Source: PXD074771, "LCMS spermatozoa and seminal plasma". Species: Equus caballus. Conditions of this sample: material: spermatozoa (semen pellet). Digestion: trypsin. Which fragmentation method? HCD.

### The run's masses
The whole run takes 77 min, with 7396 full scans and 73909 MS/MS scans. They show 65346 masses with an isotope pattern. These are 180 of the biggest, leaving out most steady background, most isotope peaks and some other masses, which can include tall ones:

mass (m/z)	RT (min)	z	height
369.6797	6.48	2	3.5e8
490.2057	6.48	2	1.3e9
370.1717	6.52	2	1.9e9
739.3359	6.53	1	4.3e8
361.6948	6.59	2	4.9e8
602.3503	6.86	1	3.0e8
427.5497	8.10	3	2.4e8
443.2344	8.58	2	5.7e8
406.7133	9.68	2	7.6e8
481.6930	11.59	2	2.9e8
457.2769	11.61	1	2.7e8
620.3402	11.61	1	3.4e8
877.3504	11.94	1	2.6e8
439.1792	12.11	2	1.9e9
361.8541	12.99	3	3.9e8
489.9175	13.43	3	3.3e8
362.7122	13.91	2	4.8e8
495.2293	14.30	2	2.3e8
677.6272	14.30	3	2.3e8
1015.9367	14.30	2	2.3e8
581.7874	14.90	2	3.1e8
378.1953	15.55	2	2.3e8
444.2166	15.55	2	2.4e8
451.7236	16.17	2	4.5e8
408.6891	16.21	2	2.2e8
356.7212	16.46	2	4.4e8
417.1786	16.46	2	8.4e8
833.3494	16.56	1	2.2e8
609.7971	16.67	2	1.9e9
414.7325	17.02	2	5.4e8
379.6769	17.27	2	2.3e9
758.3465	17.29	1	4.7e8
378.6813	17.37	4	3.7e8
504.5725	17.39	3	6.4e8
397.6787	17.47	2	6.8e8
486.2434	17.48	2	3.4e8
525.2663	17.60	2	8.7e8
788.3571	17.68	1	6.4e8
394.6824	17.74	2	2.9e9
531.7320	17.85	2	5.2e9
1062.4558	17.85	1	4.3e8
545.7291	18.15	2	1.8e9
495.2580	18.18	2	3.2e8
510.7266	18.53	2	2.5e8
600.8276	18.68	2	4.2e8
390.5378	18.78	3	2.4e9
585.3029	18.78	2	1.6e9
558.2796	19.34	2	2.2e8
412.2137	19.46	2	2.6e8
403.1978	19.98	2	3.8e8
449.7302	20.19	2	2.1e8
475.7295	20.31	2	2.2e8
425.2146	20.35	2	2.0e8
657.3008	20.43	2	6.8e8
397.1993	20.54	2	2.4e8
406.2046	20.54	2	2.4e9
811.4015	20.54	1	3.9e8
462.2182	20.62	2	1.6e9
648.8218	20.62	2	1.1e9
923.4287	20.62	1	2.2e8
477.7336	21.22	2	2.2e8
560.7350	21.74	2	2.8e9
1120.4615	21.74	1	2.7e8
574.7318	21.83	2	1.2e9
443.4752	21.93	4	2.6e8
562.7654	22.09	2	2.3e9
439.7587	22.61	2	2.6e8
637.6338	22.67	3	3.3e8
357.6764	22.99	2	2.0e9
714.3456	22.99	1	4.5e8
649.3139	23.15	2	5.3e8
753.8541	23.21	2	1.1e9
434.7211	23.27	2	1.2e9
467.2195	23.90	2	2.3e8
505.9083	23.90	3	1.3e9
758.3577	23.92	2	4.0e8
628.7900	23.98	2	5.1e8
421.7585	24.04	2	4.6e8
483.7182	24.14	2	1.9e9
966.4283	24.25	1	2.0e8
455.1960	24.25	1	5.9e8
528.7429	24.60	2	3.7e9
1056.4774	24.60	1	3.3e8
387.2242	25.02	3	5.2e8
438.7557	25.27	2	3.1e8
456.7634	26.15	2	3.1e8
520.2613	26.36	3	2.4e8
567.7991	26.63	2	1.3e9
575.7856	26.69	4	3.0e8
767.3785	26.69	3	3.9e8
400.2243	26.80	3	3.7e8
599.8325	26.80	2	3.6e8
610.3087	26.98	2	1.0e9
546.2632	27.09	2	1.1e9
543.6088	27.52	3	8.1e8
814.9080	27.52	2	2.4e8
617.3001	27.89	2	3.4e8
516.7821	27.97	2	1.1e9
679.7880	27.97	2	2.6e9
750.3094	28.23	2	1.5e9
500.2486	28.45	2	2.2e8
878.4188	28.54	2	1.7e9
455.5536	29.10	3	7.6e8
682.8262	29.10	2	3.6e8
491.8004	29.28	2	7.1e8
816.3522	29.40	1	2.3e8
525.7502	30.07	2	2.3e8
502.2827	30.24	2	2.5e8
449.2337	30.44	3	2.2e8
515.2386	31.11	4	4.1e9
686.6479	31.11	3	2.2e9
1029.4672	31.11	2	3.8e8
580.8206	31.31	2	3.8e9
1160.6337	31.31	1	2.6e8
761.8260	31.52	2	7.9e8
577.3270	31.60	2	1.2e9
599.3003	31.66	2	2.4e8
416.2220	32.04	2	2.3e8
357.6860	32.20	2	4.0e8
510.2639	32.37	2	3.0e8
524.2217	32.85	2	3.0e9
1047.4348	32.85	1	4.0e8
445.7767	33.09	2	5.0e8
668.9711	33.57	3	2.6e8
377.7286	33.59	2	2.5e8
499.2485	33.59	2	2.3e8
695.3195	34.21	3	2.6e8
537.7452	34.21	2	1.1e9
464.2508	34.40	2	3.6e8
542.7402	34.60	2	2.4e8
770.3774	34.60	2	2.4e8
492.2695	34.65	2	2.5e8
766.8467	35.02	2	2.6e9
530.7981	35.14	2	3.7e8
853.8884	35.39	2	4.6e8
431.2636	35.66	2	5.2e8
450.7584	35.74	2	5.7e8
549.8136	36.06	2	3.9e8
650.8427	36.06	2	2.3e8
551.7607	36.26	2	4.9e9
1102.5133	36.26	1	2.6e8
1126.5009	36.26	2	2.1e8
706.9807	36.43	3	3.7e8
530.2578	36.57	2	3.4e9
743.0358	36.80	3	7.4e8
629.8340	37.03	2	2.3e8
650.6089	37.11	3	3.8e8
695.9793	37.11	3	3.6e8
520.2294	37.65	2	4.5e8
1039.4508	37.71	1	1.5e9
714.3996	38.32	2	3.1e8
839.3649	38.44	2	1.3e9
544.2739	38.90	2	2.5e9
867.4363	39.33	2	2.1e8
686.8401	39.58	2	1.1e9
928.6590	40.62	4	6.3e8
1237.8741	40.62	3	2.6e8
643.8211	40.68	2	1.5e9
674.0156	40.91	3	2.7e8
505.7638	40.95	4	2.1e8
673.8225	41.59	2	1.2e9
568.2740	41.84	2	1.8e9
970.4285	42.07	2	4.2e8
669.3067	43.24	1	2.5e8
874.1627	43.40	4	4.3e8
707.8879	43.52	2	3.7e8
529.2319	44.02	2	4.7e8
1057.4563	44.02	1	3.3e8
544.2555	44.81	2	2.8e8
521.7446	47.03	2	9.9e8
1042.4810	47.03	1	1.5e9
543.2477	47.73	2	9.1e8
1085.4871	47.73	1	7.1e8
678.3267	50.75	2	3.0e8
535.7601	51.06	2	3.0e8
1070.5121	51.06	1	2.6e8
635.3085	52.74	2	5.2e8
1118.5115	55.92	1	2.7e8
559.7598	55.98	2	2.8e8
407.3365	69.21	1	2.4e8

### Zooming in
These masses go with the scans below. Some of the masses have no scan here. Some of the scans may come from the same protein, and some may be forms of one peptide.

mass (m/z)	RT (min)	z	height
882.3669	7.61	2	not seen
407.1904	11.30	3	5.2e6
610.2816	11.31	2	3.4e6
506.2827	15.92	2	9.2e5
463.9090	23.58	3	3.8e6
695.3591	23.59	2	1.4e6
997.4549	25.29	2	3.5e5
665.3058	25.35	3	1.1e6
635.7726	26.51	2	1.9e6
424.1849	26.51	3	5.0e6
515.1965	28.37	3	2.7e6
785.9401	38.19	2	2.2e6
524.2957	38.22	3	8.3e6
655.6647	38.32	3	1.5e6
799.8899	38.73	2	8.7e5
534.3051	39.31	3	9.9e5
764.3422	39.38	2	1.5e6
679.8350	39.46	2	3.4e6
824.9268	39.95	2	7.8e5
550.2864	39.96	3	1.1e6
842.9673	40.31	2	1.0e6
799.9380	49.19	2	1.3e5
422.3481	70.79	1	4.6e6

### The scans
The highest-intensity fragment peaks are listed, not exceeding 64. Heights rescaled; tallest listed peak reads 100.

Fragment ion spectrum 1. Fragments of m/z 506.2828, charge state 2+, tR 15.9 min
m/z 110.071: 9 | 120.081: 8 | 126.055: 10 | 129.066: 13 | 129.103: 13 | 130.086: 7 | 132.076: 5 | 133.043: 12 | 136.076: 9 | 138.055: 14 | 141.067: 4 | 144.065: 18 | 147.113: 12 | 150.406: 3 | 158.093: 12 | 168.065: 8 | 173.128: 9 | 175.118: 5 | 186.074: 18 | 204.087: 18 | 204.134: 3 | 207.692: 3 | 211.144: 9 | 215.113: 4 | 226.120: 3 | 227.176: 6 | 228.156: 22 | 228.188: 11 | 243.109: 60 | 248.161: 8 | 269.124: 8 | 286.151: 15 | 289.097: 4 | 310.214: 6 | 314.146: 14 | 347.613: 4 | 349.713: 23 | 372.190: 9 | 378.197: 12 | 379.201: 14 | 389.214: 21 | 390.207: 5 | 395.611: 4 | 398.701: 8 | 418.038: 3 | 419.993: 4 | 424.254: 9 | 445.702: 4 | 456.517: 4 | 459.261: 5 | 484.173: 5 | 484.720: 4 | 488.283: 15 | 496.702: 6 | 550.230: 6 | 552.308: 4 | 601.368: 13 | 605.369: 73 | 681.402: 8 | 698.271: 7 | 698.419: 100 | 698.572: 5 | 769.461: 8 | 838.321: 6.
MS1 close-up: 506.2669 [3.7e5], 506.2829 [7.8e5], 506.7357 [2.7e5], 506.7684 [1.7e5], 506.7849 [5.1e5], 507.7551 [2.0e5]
Identified fragments:
- y1 +K, 147.113
- y3 +NQ, 389.214
- y4 +V, 488.283
- y5 +L, 601.368
- y6 +P, 698.419
- y6^2, 349.713
- y7 +A, 769.461
- b2 +GA, 129.066
- b3 +N, 243.109
- b4 +A, 314.146
- y1-18, 129.103
- y1-17, 130.086
- y3-17, 372.190
- a3, 215.113
- a4, 286.151
- int. PLV, 310.214
- int. PLVN, 424.254
Ranked matches:
  GANAPLVNQK [99%]

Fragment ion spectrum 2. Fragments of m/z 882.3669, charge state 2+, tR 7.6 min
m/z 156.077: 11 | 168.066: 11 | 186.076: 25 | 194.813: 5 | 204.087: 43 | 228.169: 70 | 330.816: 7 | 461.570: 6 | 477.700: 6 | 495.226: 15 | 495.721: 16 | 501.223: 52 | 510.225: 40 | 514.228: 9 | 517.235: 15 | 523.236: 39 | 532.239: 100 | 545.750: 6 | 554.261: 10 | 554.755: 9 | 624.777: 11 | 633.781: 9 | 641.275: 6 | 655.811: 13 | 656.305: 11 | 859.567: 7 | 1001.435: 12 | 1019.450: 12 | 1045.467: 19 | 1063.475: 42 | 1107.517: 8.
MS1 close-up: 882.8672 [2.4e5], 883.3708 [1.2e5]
Identified fragments: none made
Ranked matches: no reliable match

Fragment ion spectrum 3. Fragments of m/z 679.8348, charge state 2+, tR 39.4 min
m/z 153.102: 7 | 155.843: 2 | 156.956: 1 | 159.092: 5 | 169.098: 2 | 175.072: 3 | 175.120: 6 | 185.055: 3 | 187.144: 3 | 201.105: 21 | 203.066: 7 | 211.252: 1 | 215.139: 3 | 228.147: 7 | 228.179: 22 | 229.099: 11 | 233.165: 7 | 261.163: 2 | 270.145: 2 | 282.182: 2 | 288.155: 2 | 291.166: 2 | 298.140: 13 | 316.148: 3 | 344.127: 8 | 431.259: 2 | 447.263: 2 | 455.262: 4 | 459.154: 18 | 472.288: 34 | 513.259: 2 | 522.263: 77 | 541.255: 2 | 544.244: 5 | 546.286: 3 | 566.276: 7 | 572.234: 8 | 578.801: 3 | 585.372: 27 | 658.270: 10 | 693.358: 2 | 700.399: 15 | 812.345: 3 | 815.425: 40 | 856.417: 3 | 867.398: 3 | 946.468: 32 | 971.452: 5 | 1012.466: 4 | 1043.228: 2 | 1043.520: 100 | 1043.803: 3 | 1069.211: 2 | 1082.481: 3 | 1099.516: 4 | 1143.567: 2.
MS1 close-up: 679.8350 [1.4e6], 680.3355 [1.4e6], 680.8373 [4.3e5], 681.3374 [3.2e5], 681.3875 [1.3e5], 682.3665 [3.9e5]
Identified fragments:
- y1 +R, 175.120
- y4 +PSL, 472.288
- y5 +I, 585.372
- y6 +D, 700.399
- y7 +D, 815.425
- y8 +M, 946.468
- y9 +P, 1043.520
- y9^2, 522.263
- y10^2 +I, 578.801
- b2 +DS, 203.066
- b3 +I, 316.148
- b5 +PM, 544.244
- y4-17, 455.262
- y9-18^2, 513.259
- b2-18, 185.055
- b3-18, 298.140
- a2, 175.072
- a3, 288.155
- int. PM-28, 201.105
- int. PM, 229.099
- int. PMD, 344.127
- int. PMDD, 459.154
- int. PMDDI, 572.234
Ranked matches:
  DSIPMDDIPSLR [99%]
Likely interfering peptide: FLQDYFDGNLK (2+), giving y4 431.259, y5 546.286, y6 693.358, y7 856.417, y8 971.452

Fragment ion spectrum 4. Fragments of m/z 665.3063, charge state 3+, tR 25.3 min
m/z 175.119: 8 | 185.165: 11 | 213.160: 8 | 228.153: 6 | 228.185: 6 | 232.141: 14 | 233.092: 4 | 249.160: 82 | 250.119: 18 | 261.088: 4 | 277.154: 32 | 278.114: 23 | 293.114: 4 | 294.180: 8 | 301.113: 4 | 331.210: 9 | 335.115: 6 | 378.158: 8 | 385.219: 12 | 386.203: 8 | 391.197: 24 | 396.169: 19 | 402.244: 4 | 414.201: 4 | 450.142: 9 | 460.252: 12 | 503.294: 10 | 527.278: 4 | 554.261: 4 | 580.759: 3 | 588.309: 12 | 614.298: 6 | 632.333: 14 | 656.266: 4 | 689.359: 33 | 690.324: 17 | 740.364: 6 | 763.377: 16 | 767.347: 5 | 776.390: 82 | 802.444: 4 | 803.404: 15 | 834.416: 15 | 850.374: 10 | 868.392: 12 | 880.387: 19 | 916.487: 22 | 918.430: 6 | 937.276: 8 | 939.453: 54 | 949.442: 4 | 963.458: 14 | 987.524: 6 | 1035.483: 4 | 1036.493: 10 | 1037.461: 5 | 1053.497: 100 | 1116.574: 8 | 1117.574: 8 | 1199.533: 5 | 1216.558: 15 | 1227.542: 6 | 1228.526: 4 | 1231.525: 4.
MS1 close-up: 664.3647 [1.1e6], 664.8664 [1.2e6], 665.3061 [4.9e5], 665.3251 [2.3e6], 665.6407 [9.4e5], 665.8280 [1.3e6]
Identified fragments:
- y1 +R, 175.119
- y3 +IN, 402.244
- y4 +T, 503.294
- y5 +E, 632.333
- y6 +M, 763.377
- y7 +A, 834.416
- y8 +E, 963.458
- y10^2 +TY, 614.298
- b8, 767.347
- b9 +T, 868.392
- b11^2 +YE, 580.759
- b12 +A, 1231.525
- y3-17, 385.219
- b9-18, 850.374
Ranked matches:
  NAVHGSSNTYEAMETINR [90%]
Likely interfering peptide: LYNYSTQEVGR (2+), giving y2 232.141, b2 277.154, y3 331.210, b3 391.197, y4 460.252, b4 554.261, y5 588.309, y6 689.359, y7 776.390, y8 939.453, y9 1053.497, y10 1216.558

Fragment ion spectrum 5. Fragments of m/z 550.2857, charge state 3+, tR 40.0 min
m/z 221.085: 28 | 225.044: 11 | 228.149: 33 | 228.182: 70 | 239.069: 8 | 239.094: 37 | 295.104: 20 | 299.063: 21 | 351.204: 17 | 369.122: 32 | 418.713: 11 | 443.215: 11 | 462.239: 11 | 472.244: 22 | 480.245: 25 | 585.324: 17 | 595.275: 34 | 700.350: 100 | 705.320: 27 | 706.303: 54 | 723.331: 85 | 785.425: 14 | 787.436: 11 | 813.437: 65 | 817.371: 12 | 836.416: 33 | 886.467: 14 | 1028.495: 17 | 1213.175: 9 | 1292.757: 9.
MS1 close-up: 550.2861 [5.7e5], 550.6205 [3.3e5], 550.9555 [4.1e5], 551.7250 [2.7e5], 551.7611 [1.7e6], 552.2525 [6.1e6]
Identified fragments:
- y3 +GFK, 351.204
- y4 +E, 480.245
- y5 +D, 595.275
- y6 +Q, 723.331
- y7 +I, 836.416
- y7^2, 418.713
- b4, 472.244
- b5 +L, 585.324
- b6 +D, 700.350
- b7 +I, 813.437
- y4-18, 462.239
- y6-18, 705.320
- y6-17, 706.303
- int. DVLD, 443.215
Ranked matches:
  KEDVLDIIQDEGFK [99%]

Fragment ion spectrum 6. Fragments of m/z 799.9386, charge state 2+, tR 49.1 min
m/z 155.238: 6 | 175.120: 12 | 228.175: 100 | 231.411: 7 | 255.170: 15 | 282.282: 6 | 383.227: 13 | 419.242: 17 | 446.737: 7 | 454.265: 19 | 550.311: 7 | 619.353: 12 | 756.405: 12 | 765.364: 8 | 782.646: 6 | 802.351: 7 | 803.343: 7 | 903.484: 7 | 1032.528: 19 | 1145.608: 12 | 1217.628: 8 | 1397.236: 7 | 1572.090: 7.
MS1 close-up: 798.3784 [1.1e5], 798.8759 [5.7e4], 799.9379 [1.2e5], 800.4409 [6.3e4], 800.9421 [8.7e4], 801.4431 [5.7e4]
Identified fragments:
- y1 +R, 175.120
- y3 +PF, 419.242
- y5 +TV, 619.353
- y6 +H, 756.405
- y7 +F, 903.484
- y8 +E, 1032.528
- y9 +L, 1145.608
- b2 +[+27.9949]-IL, 255.170
- b3 +Q, 383.227
- b4 +A, 454.265
Ranked matches:
  [+27.9949]-ILQALEFHTVPFR [85%]

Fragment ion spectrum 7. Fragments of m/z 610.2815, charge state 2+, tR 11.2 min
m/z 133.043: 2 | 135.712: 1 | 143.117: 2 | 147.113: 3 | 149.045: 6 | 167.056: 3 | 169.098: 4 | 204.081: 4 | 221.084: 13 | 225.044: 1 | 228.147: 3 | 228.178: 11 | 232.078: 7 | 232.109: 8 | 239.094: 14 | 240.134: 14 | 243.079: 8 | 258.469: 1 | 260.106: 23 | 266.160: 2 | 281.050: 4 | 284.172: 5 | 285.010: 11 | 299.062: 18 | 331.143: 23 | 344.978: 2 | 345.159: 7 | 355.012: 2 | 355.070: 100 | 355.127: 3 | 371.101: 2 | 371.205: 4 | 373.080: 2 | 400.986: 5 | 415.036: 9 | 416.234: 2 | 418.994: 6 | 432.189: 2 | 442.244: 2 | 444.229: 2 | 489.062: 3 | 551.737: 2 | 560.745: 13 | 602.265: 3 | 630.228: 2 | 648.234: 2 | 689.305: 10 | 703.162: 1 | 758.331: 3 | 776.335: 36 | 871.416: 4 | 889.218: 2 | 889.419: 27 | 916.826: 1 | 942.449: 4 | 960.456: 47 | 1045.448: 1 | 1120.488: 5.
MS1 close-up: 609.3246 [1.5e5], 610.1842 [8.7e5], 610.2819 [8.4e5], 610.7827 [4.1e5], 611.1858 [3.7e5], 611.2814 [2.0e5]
Identified fragments:
- y1 +K, 147.113
- y2 +H, 284.172
- y3 +S, 371.205
- y4 +A, 442.244
- y5 +C[+57.0215], 602.265
- y6 +S, 689.305
- y6^2, 345.159
- y7 +S, 776.335
- y8 +L, 889.419
- y9 +A, 960.456
- y10 +C[+57.0215], 1120.488
- y10^2, 560.745
- b2 +VC[+57.0215], 260.106
- b3 +A, 331.143
- b4 +L, 444.229
- y2-18, 266.160
- y7-18, 758.331
- y8-18, 871.416
- y9-18, 942.449
- y10-18^2, 551.737
- a2, 232.109
- a4, 416.234
- int. C[+57.0215]A-28, 204.081
- int. C[+57.0215]A, 232.078
- int. C[+57.0215]ALS, 432.189
- immonium C(cam), 133.043
Ranked matches:
  VC[+57.0215]ALSSC[+57.0215]ASHK [99%]

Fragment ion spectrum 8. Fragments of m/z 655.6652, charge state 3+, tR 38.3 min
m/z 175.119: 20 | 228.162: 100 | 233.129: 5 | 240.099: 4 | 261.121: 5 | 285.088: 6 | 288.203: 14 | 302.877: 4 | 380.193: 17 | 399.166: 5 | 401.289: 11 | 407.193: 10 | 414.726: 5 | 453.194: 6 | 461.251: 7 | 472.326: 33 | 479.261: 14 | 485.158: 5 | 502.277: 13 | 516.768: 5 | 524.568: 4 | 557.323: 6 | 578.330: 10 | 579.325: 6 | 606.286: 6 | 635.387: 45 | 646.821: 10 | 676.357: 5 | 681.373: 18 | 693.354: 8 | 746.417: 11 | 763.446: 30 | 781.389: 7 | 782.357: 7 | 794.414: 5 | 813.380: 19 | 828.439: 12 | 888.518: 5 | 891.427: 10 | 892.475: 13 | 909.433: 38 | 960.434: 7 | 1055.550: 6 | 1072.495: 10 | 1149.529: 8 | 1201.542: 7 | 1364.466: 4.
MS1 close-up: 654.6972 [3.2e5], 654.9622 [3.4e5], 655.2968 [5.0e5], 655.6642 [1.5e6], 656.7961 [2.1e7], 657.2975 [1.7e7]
Identified fragments:
- y1 +R, 175.119
- y2 +L, 288.203
- y3 +I, 401.289
- y4 +A, 472.326
- y5 +Y, 635.387
- y6 +Q, 763.446
- y8 +YE, 1055.550
- b3 +EIH, 380.193
- b4 +V, 479.261
- b5 +V, 578.330
- b6 +D, 693.354
- b7 +T, 794.414
- b8 +D, 909.433
- b9 +Y, 1072.495
- b10 +E, 1201.542
- b13^2 +QYA, 782.357
- y6-17, 746.417
- b4-18, 461.251
- b8-18, 891.427
Ranked matches:
  EIHVVDTDYEQYAILR isolated at M+1 [99%]

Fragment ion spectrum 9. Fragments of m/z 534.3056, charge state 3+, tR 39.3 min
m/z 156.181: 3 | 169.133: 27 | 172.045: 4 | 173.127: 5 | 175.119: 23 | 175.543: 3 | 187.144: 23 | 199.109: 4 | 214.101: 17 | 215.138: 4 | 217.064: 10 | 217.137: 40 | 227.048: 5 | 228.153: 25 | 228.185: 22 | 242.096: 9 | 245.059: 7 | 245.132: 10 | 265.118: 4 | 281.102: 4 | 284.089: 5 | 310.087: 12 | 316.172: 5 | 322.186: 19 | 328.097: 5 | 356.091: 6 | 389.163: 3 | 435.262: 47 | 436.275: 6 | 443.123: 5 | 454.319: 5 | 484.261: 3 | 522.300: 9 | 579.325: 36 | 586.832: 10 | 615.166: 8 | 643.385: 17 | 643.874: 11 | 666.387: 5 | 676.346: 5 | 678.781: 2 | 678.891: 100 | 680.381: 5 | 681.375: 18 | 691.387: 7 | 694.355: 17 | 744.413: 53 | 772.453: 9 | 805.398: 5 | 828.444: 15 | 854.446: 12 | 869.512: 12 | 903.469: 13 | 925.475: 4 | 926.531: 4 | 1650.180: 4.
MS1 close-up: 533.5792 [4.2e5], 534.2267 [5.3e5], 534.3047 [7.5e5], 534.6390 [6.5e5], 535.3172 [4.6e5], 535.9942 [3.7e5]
Identified fragments:
- y1 +R, 175.119
- y5, 691.387
- y7 +PD, 903.469
- y9^2 +LR, 586.832
- y11^2 +AL, 678.891
- y12^2 +M, 744.413
- b2 +IM, 245.132
- b3 +A, 316.172
- a2, 217.137
Ranked matches:
  IMALLRPDLFQQR [99%]

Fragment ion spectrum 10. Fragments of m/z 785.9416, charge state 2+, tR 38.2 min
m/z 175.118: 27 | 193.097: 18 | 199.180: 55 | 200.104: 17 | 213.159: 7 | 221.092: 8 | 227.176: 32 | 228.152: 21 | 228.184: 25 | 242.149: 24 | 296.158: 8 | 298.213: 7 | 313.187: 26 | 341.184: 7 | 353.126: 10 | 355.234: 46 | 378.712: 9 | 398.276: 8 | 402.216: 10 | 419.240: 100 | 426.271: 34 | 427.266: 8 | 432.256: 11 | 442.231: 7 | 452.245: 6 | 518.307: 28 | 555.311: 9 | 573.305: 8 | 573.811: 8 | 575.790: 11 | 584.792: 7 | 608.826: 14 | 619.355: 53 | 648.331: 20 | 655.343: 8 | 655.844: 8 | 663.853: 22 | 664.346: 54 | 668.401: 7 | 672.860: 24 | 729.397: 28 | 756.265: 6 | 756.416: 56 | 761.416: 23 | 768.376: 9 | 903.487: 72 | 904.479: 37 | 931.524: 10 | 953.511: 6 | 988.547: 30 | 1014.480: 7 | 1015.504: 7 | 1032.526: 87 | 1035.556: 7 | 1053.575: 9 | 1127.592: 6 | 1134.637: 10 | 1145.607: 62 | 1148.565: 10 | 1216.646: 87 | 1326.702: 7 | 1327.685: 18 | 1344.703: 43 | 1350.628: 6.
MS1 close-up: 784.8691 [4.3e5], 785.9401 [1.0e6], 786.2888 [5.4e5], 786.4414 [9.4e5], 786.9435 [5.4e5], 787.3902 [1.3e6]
Compared with scan 6, this peptide measures about 27.99 Da lighter. The peaks in common include scan 6's y1, y3, y5, y6, y7, y8 and y9. Shifted by that mass: that scan's b2 to 227.176, b3 to 355.234, b4 to 426.271.
Identified fragments:
- y1 +R, 175.118
- y3 +PF, 419.240
- y4 +V, 518.307
- y5 +T, 619.355
- y6 +H, 756.416
- y6^2, 378.712
- y7 +F, 903.487
- y7^2, 452.245
- y8 +E, 1032.526
- y9 +L, 1145.607
- y9^2, 573.305
- y10 +A, 1216.646
- y10^2, 608.826
- y11 +Q, 1344.703
- y11^2, 672.860
- y12^2 +L, 729.397
- b2 +IL, 227.176
- b3 +Q, 355.234
- b4 +A, 426.271
- b6 +LE, 668.401
- b9 +FHT, 1053.575
- y3-17, 402.216
- y8-17, 1015.504
- y9-18, 1127.592
- y11-18, 1326.702
- y11-17, 1327.685
- y11-18^2, 663.853
- y11-17^2, 664.346
- b9-18, 1035.556
- b10-18, 1134.637
- a2, 199.180
- a4, 398.276
- int. QA, 200.104
- int. LQ, 242.149
- int. LQA, 313.187
- int. QALE, 442.231
- y9^2+i, 573.811
Ranked matches:
  ILQALEFHTVPFR [99%]
Likely interfering peptide: GYSDC[+57.0215]GGLLTDLSGR (2+), giving b2 221.092, y4 432.256, y6 648.331, y7 761.416, y9 931.524, y10 988.547, y11 1148.565, y13 1350.628

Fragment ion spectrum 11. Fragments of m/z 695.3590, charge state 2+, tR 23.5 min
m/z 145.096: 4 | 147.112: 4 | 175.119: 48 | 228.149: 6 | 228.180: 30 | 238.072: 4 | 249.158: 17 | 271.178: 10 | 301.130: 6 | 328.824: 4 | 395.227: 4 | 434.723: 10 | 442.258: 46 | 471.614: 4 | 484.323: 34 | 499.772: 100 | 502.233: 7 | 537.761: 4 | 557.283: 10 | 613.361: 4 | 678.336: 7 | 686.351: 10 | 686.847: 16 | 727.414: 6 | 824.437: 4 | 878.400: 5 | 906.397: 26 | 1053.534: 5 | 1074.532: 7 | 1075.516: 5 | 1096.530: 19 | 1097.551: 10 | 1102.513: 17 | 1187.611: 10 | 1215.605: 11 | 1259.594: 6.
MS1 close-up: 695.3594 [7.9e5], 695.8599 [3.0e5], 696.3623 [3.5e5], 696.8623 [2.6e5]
Identified fragments:
- y1 +R, 175.119
- y4 +PVL, 484.323
- y5 +E, 613.361
- y6 +N, 727.414
- y7^2 +R, 442.258
- y8^2 +D, 499.772
- y9^2 +D, 557.283
- b7, 906.397
- b8^2 +P, 502.233
- b9 +V, 1102.513
- b10 +L, 1215.605
- y2-17, 271.178
- y9-17, 1096.530
- y10-17, 1259.594
- a2, 249.158
- a7, 878.400
- a10, 1187.611
- p-18^2, 686.351
- p-17^2, 686.847
Ranked matches:
  LYDDRNEPVLR [99%]

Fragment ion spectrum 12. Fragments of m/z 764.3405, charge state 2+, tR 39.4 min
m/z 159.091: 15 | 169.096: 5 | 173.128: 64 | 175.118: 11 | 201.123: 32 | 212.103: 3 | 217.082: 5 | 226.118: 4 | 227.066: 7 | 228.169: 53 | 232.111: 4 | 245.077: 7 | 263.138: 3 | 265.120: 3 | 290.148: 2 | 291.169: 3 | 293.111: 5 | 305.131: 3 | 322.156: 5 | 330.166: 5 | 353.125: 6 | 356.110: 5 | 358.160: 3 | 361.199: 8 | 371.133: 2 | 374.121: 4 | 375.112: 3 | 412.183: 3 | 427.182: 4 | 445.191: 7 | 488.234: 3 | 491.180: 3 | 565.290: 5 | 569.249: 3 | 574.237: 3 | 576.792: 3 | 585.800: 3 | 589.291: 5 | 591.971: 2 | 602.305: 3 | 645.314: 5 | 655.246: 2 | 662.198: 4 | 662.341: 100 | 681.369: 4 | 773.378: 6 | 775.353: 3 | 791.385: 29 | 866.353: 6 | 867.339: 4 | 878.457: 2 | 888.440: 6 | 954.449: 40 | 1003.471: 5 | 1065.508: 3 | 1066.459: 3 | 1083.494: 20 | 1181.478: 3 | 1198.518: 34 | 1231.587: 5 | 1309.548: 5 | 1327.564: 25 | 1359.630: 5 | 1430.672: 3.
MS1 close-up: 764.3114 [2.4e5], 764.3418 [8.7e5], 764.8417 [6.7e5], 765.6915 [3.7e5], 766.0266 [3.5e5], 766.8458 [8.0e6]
Identified fragments:
- y1 +R, 175.118
- y2 +W, 361.199
- y4 +GF, 565.290
- y5 +P, 662.341
- y6 +E, 791.385
- y7 +Y, 954.449
- y8 +E, 1083.494
- y9 +D, 1198.518
- y10 +E, 1327.564
- b2 +SL, 201.123
- b3 +E, 330.166
- b4 +D, 445.191
- b5 +E, 574.237
- b7 +YE, 866.353
- y5-17, 645.314
- y6-18, 773.378
- y8-17, 1066.459
- y10-18, 1309.548
- b4-18, 427.182
- a2, 173.128
- int. ED-28, 217.082
- int. ED-18, 227.066
- int. ED, 245.077
- int. EY-28, 265.120
- int. EY, 293.111
- int. EDE-18, 356.110
- int. LED, 358.160
- int. EDE, 374.121
- int. PGFW, 488.234
- immonium W, 159.091
Ranked matches:
  SLEDEYEPGFWR [99%]

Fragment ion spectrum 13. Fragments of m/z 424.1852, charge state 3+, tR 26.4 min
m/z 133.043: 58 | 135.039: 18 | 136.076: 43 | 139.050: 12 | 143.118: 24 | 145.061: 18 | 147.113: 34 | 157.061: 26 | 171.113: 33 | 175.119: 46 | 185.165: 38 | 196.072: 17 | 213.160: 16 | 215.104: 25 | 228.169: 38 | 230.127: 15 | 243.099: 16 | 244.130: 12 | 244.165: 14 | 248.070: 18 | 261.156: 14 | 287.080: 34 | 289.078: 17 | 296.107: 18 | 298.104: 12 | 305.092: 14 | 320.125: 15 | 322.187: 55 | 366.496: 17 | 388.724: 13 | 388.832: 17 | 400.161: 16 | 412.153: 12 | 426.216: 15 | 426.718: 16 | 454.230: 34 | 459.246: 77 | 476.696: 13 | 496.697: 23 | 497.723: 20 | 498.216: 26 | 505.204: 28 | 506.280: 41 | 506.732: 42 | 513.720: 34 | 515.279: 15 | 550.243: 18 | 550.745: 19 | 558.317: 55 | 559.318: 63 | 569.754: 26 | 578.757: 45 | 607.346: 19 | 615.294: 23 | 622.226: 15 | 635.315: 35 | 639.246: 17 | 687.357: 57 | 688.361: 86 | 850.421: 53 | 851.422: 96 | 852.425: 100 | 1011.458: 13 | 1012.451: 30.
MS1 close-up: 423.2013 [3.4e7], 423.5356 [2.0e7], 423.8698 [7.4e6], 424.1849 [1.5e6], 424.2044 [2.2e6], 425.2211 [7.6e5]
Identified fragments:
- y1 +R, 175.119
- y7, 852.425
- y7^2, 426.718
- y8 +C[+57.0215], 1012.451
- y8^2, 506.732
- y9^2 +S, 550.243
- y10^2 +G, 578.757
- y8-18^2, 497.723
- y8-17^2, 498.216
- y10-18^2, 569.754
- immonium C(cam), 133.043
- y9^2+i, 550.745
Ranked matches:
  NGSC[+57.0215]SIPQDLR, carrying an aluminium ion in place of three protons (+23.958 Da) at an undetermined site [90%]

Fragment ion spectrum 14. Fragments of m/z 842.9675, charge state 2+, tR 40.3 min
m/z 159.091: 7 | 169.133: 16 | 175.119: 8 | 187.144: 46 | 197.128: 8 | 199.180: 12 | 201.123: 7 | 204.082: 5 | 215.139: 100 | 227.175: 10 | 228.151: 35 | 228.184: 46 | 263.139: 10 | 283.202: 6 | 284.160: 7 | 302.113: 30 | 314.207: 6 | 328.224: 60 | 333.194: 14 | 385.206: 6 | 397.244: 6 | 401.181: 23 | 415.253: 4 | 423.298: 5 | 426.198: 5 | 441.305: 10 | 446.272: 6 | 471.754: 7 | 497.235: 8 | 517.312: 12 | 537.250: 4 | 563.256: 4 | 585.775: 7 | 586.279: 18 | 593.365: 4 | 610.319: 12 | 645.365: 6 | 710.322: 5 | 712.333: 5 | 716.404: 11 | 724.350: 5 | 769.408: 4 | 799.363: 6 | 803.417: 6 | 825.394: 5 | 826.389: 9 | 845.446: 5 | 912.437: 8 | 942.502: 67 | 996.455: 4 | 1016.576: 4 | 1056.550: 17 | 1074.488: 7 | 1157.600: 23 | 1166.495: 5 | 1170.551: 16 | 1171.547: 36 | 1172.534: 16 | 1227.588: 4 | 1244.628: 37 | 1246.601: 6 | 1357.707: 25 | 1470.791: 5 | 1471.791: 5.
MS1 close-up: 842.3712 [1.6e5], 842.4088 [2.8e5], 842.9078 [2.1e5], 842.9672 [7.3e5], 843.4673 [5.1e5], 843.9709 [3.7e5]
Identified fragments:
- y2 +WK, 333.194
- y3 +L, 446.272
- y4 +A, 517.312
- y5 +Q, 645.365
- y6 +A, 716.404
- y7 +E, 845.446
- y8 +P, 942.502
- y8^2, 471.754
- y9 +N, 1056.550
- y10 +T, 1157.600
- y11 +S, 1244.628
- y12 +L, 1357.707
- y13 +I, 1470.791
- b2 +TL, 215.139
- b3 +I, 328.224
- b4 +L, 441.305
- y11-17, 1227.588
- b2-18, 197.128
- b4-18, 423.298
- a2, 187.144
- int. LI-28, 199.180
- int. LS, 201.123
- int. LI, 227.175
- int. ILS, 314.207
- int. ILST, 415.253
- int. PEAQ, 426.198
- int. PEAQA, 497.235
- int. PEAQAL, 610.319
- immonium W, 159.091
- y13+i, 1471.791
Ranked matches:
  TLILSTNPEAQALWK [99%]

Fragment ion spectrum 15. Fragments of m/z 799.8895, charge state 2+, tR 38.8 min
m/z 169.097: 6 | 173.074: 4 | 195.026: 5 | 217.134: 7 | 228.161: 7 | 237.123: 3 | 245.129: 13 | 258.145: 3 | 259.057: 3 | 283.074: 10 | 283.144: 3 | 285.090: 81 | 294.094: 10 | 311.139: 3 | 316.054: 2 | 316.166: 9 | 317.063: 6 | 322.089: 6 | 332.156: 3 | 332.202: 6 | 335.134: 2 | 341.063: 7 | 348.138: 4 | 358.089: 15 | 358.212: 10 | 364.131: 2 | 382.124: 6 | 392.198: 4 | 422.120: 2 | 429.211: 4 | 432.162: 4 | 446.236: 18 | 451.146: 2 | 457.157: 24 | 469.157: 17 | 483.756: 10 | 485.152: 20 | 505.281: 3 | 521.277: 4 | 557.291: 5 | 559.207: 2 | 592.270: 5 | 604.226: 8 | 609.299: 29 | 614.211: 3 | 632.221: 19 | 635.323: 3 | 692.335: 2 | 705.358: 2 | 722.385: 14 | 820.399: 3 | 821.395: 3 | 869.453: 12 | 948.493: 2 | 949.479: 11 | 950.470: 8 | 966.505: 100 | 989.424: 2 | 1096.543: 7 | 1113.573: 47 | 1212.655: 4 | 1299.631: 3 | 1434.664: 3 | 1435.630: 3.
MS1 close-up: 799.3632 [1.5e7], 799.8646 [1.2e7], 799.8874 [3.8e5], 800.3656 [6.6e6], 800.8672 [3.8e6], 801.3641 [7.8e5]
Identified fragments:
- y8, 950.470
- b13-18, 1434.664
- b13-17, 1435.630
- a2, 237.123
Ranked matches:
  TYEAALETIQNMSK [50%]

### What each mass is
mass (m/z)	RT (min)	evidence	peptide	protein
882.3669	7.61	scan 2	no label	-
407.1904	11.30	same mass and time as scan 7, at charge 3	VC[+57.0215]ALSSC[+57.0215]ASHK	AKR1B1
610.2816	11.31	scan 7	VC[+57.0215]ALSSC[+57.0215]ASHK	AKR1B1
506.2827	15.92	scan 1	GANAPLVNQK	NME8
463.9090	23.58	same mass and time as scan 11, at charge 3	LYDDRNEPVLR	MUC15
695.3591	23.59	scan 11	LYDDRNEPVLR	MUC15
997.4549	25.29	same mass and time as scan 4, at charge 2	NAVHGSSNTYEAMETINR	NME8
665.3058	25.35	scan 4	NAVHGSSNTYEAMETINR	NME8
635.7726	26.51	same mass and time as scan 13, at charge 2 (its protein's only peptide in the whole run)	NGSC[+57.0215]SIPQDLR with an aluminium ion in place of three protons (+23.958 Da); the site is not settled	PKD2 (rests on one peptide)
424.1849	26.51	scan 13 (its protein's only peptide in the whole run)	NGSC[+57.0215]SIPQDLR plus an aluminium ion in place of three protons (+23.958 Da), site not determined	PKD2 (rests on one peptide)
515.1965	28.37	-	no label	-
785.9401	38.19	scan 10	ILQALEFHTVPFR	LGALS3BP
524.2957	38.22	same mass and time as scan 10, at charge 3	ILQALEFHTVPFR	LGALS3BP
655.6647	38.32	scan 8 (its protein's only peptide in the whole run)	EIHVVDTDYEQYAILR isolated at M+1	LCN8 (rests on one peptide)
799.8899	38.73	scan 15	TYEAALETIQNMSK (uncertain)	PSMD11, if the peptide is right
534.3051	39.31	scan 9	IMALLRPDLFQQR	NME8
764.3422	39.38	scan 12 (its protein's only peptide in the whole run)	SLEDEYEPGFWR	LCN8 (rests on one peptide)
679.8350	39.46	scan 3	DSIPMDDIPSLR	MUC15
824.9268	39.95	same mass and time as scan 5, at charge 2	KEDVLDIIQDEGFK	NME8
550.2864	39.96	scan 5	KEDVLDIIQDEGFK	NME8
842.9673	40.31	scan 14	TLILSTNPEAQALWK	LGALS3BP
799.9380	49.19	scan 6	[+27.9949]-ILQALEFHTVPFR	LGALS3BP
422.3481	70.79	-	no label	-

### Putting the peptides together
- Scans 1, 4, 5 and 9: 4 peptides of Thioredoxin domain-containing protein 3 (NME8, F7A1E6). These scans cover residues 100-109, 313-339 and 558-575 of its 588 residues.
- Scans 3 and 11: 2 peptides of Mucin 15, cell surface associated (MUC15, F6SFY3). These scans cover residues 290-300 and 336-347 of its 350 residues.
- Scans 6, 10 and 14: 2 peptides of Galectin-3-binding protein (LGALS3BP, A0A3Q2I8H8). These scans cover residues 173-187 and 377-389 of its 567 residues.
- Scans 8 and 12: 2 peptides of Lipocalin 8 (LCN8, F6VYZ0). These scans cover residues 97-112 and 131-142 of its 170 residues.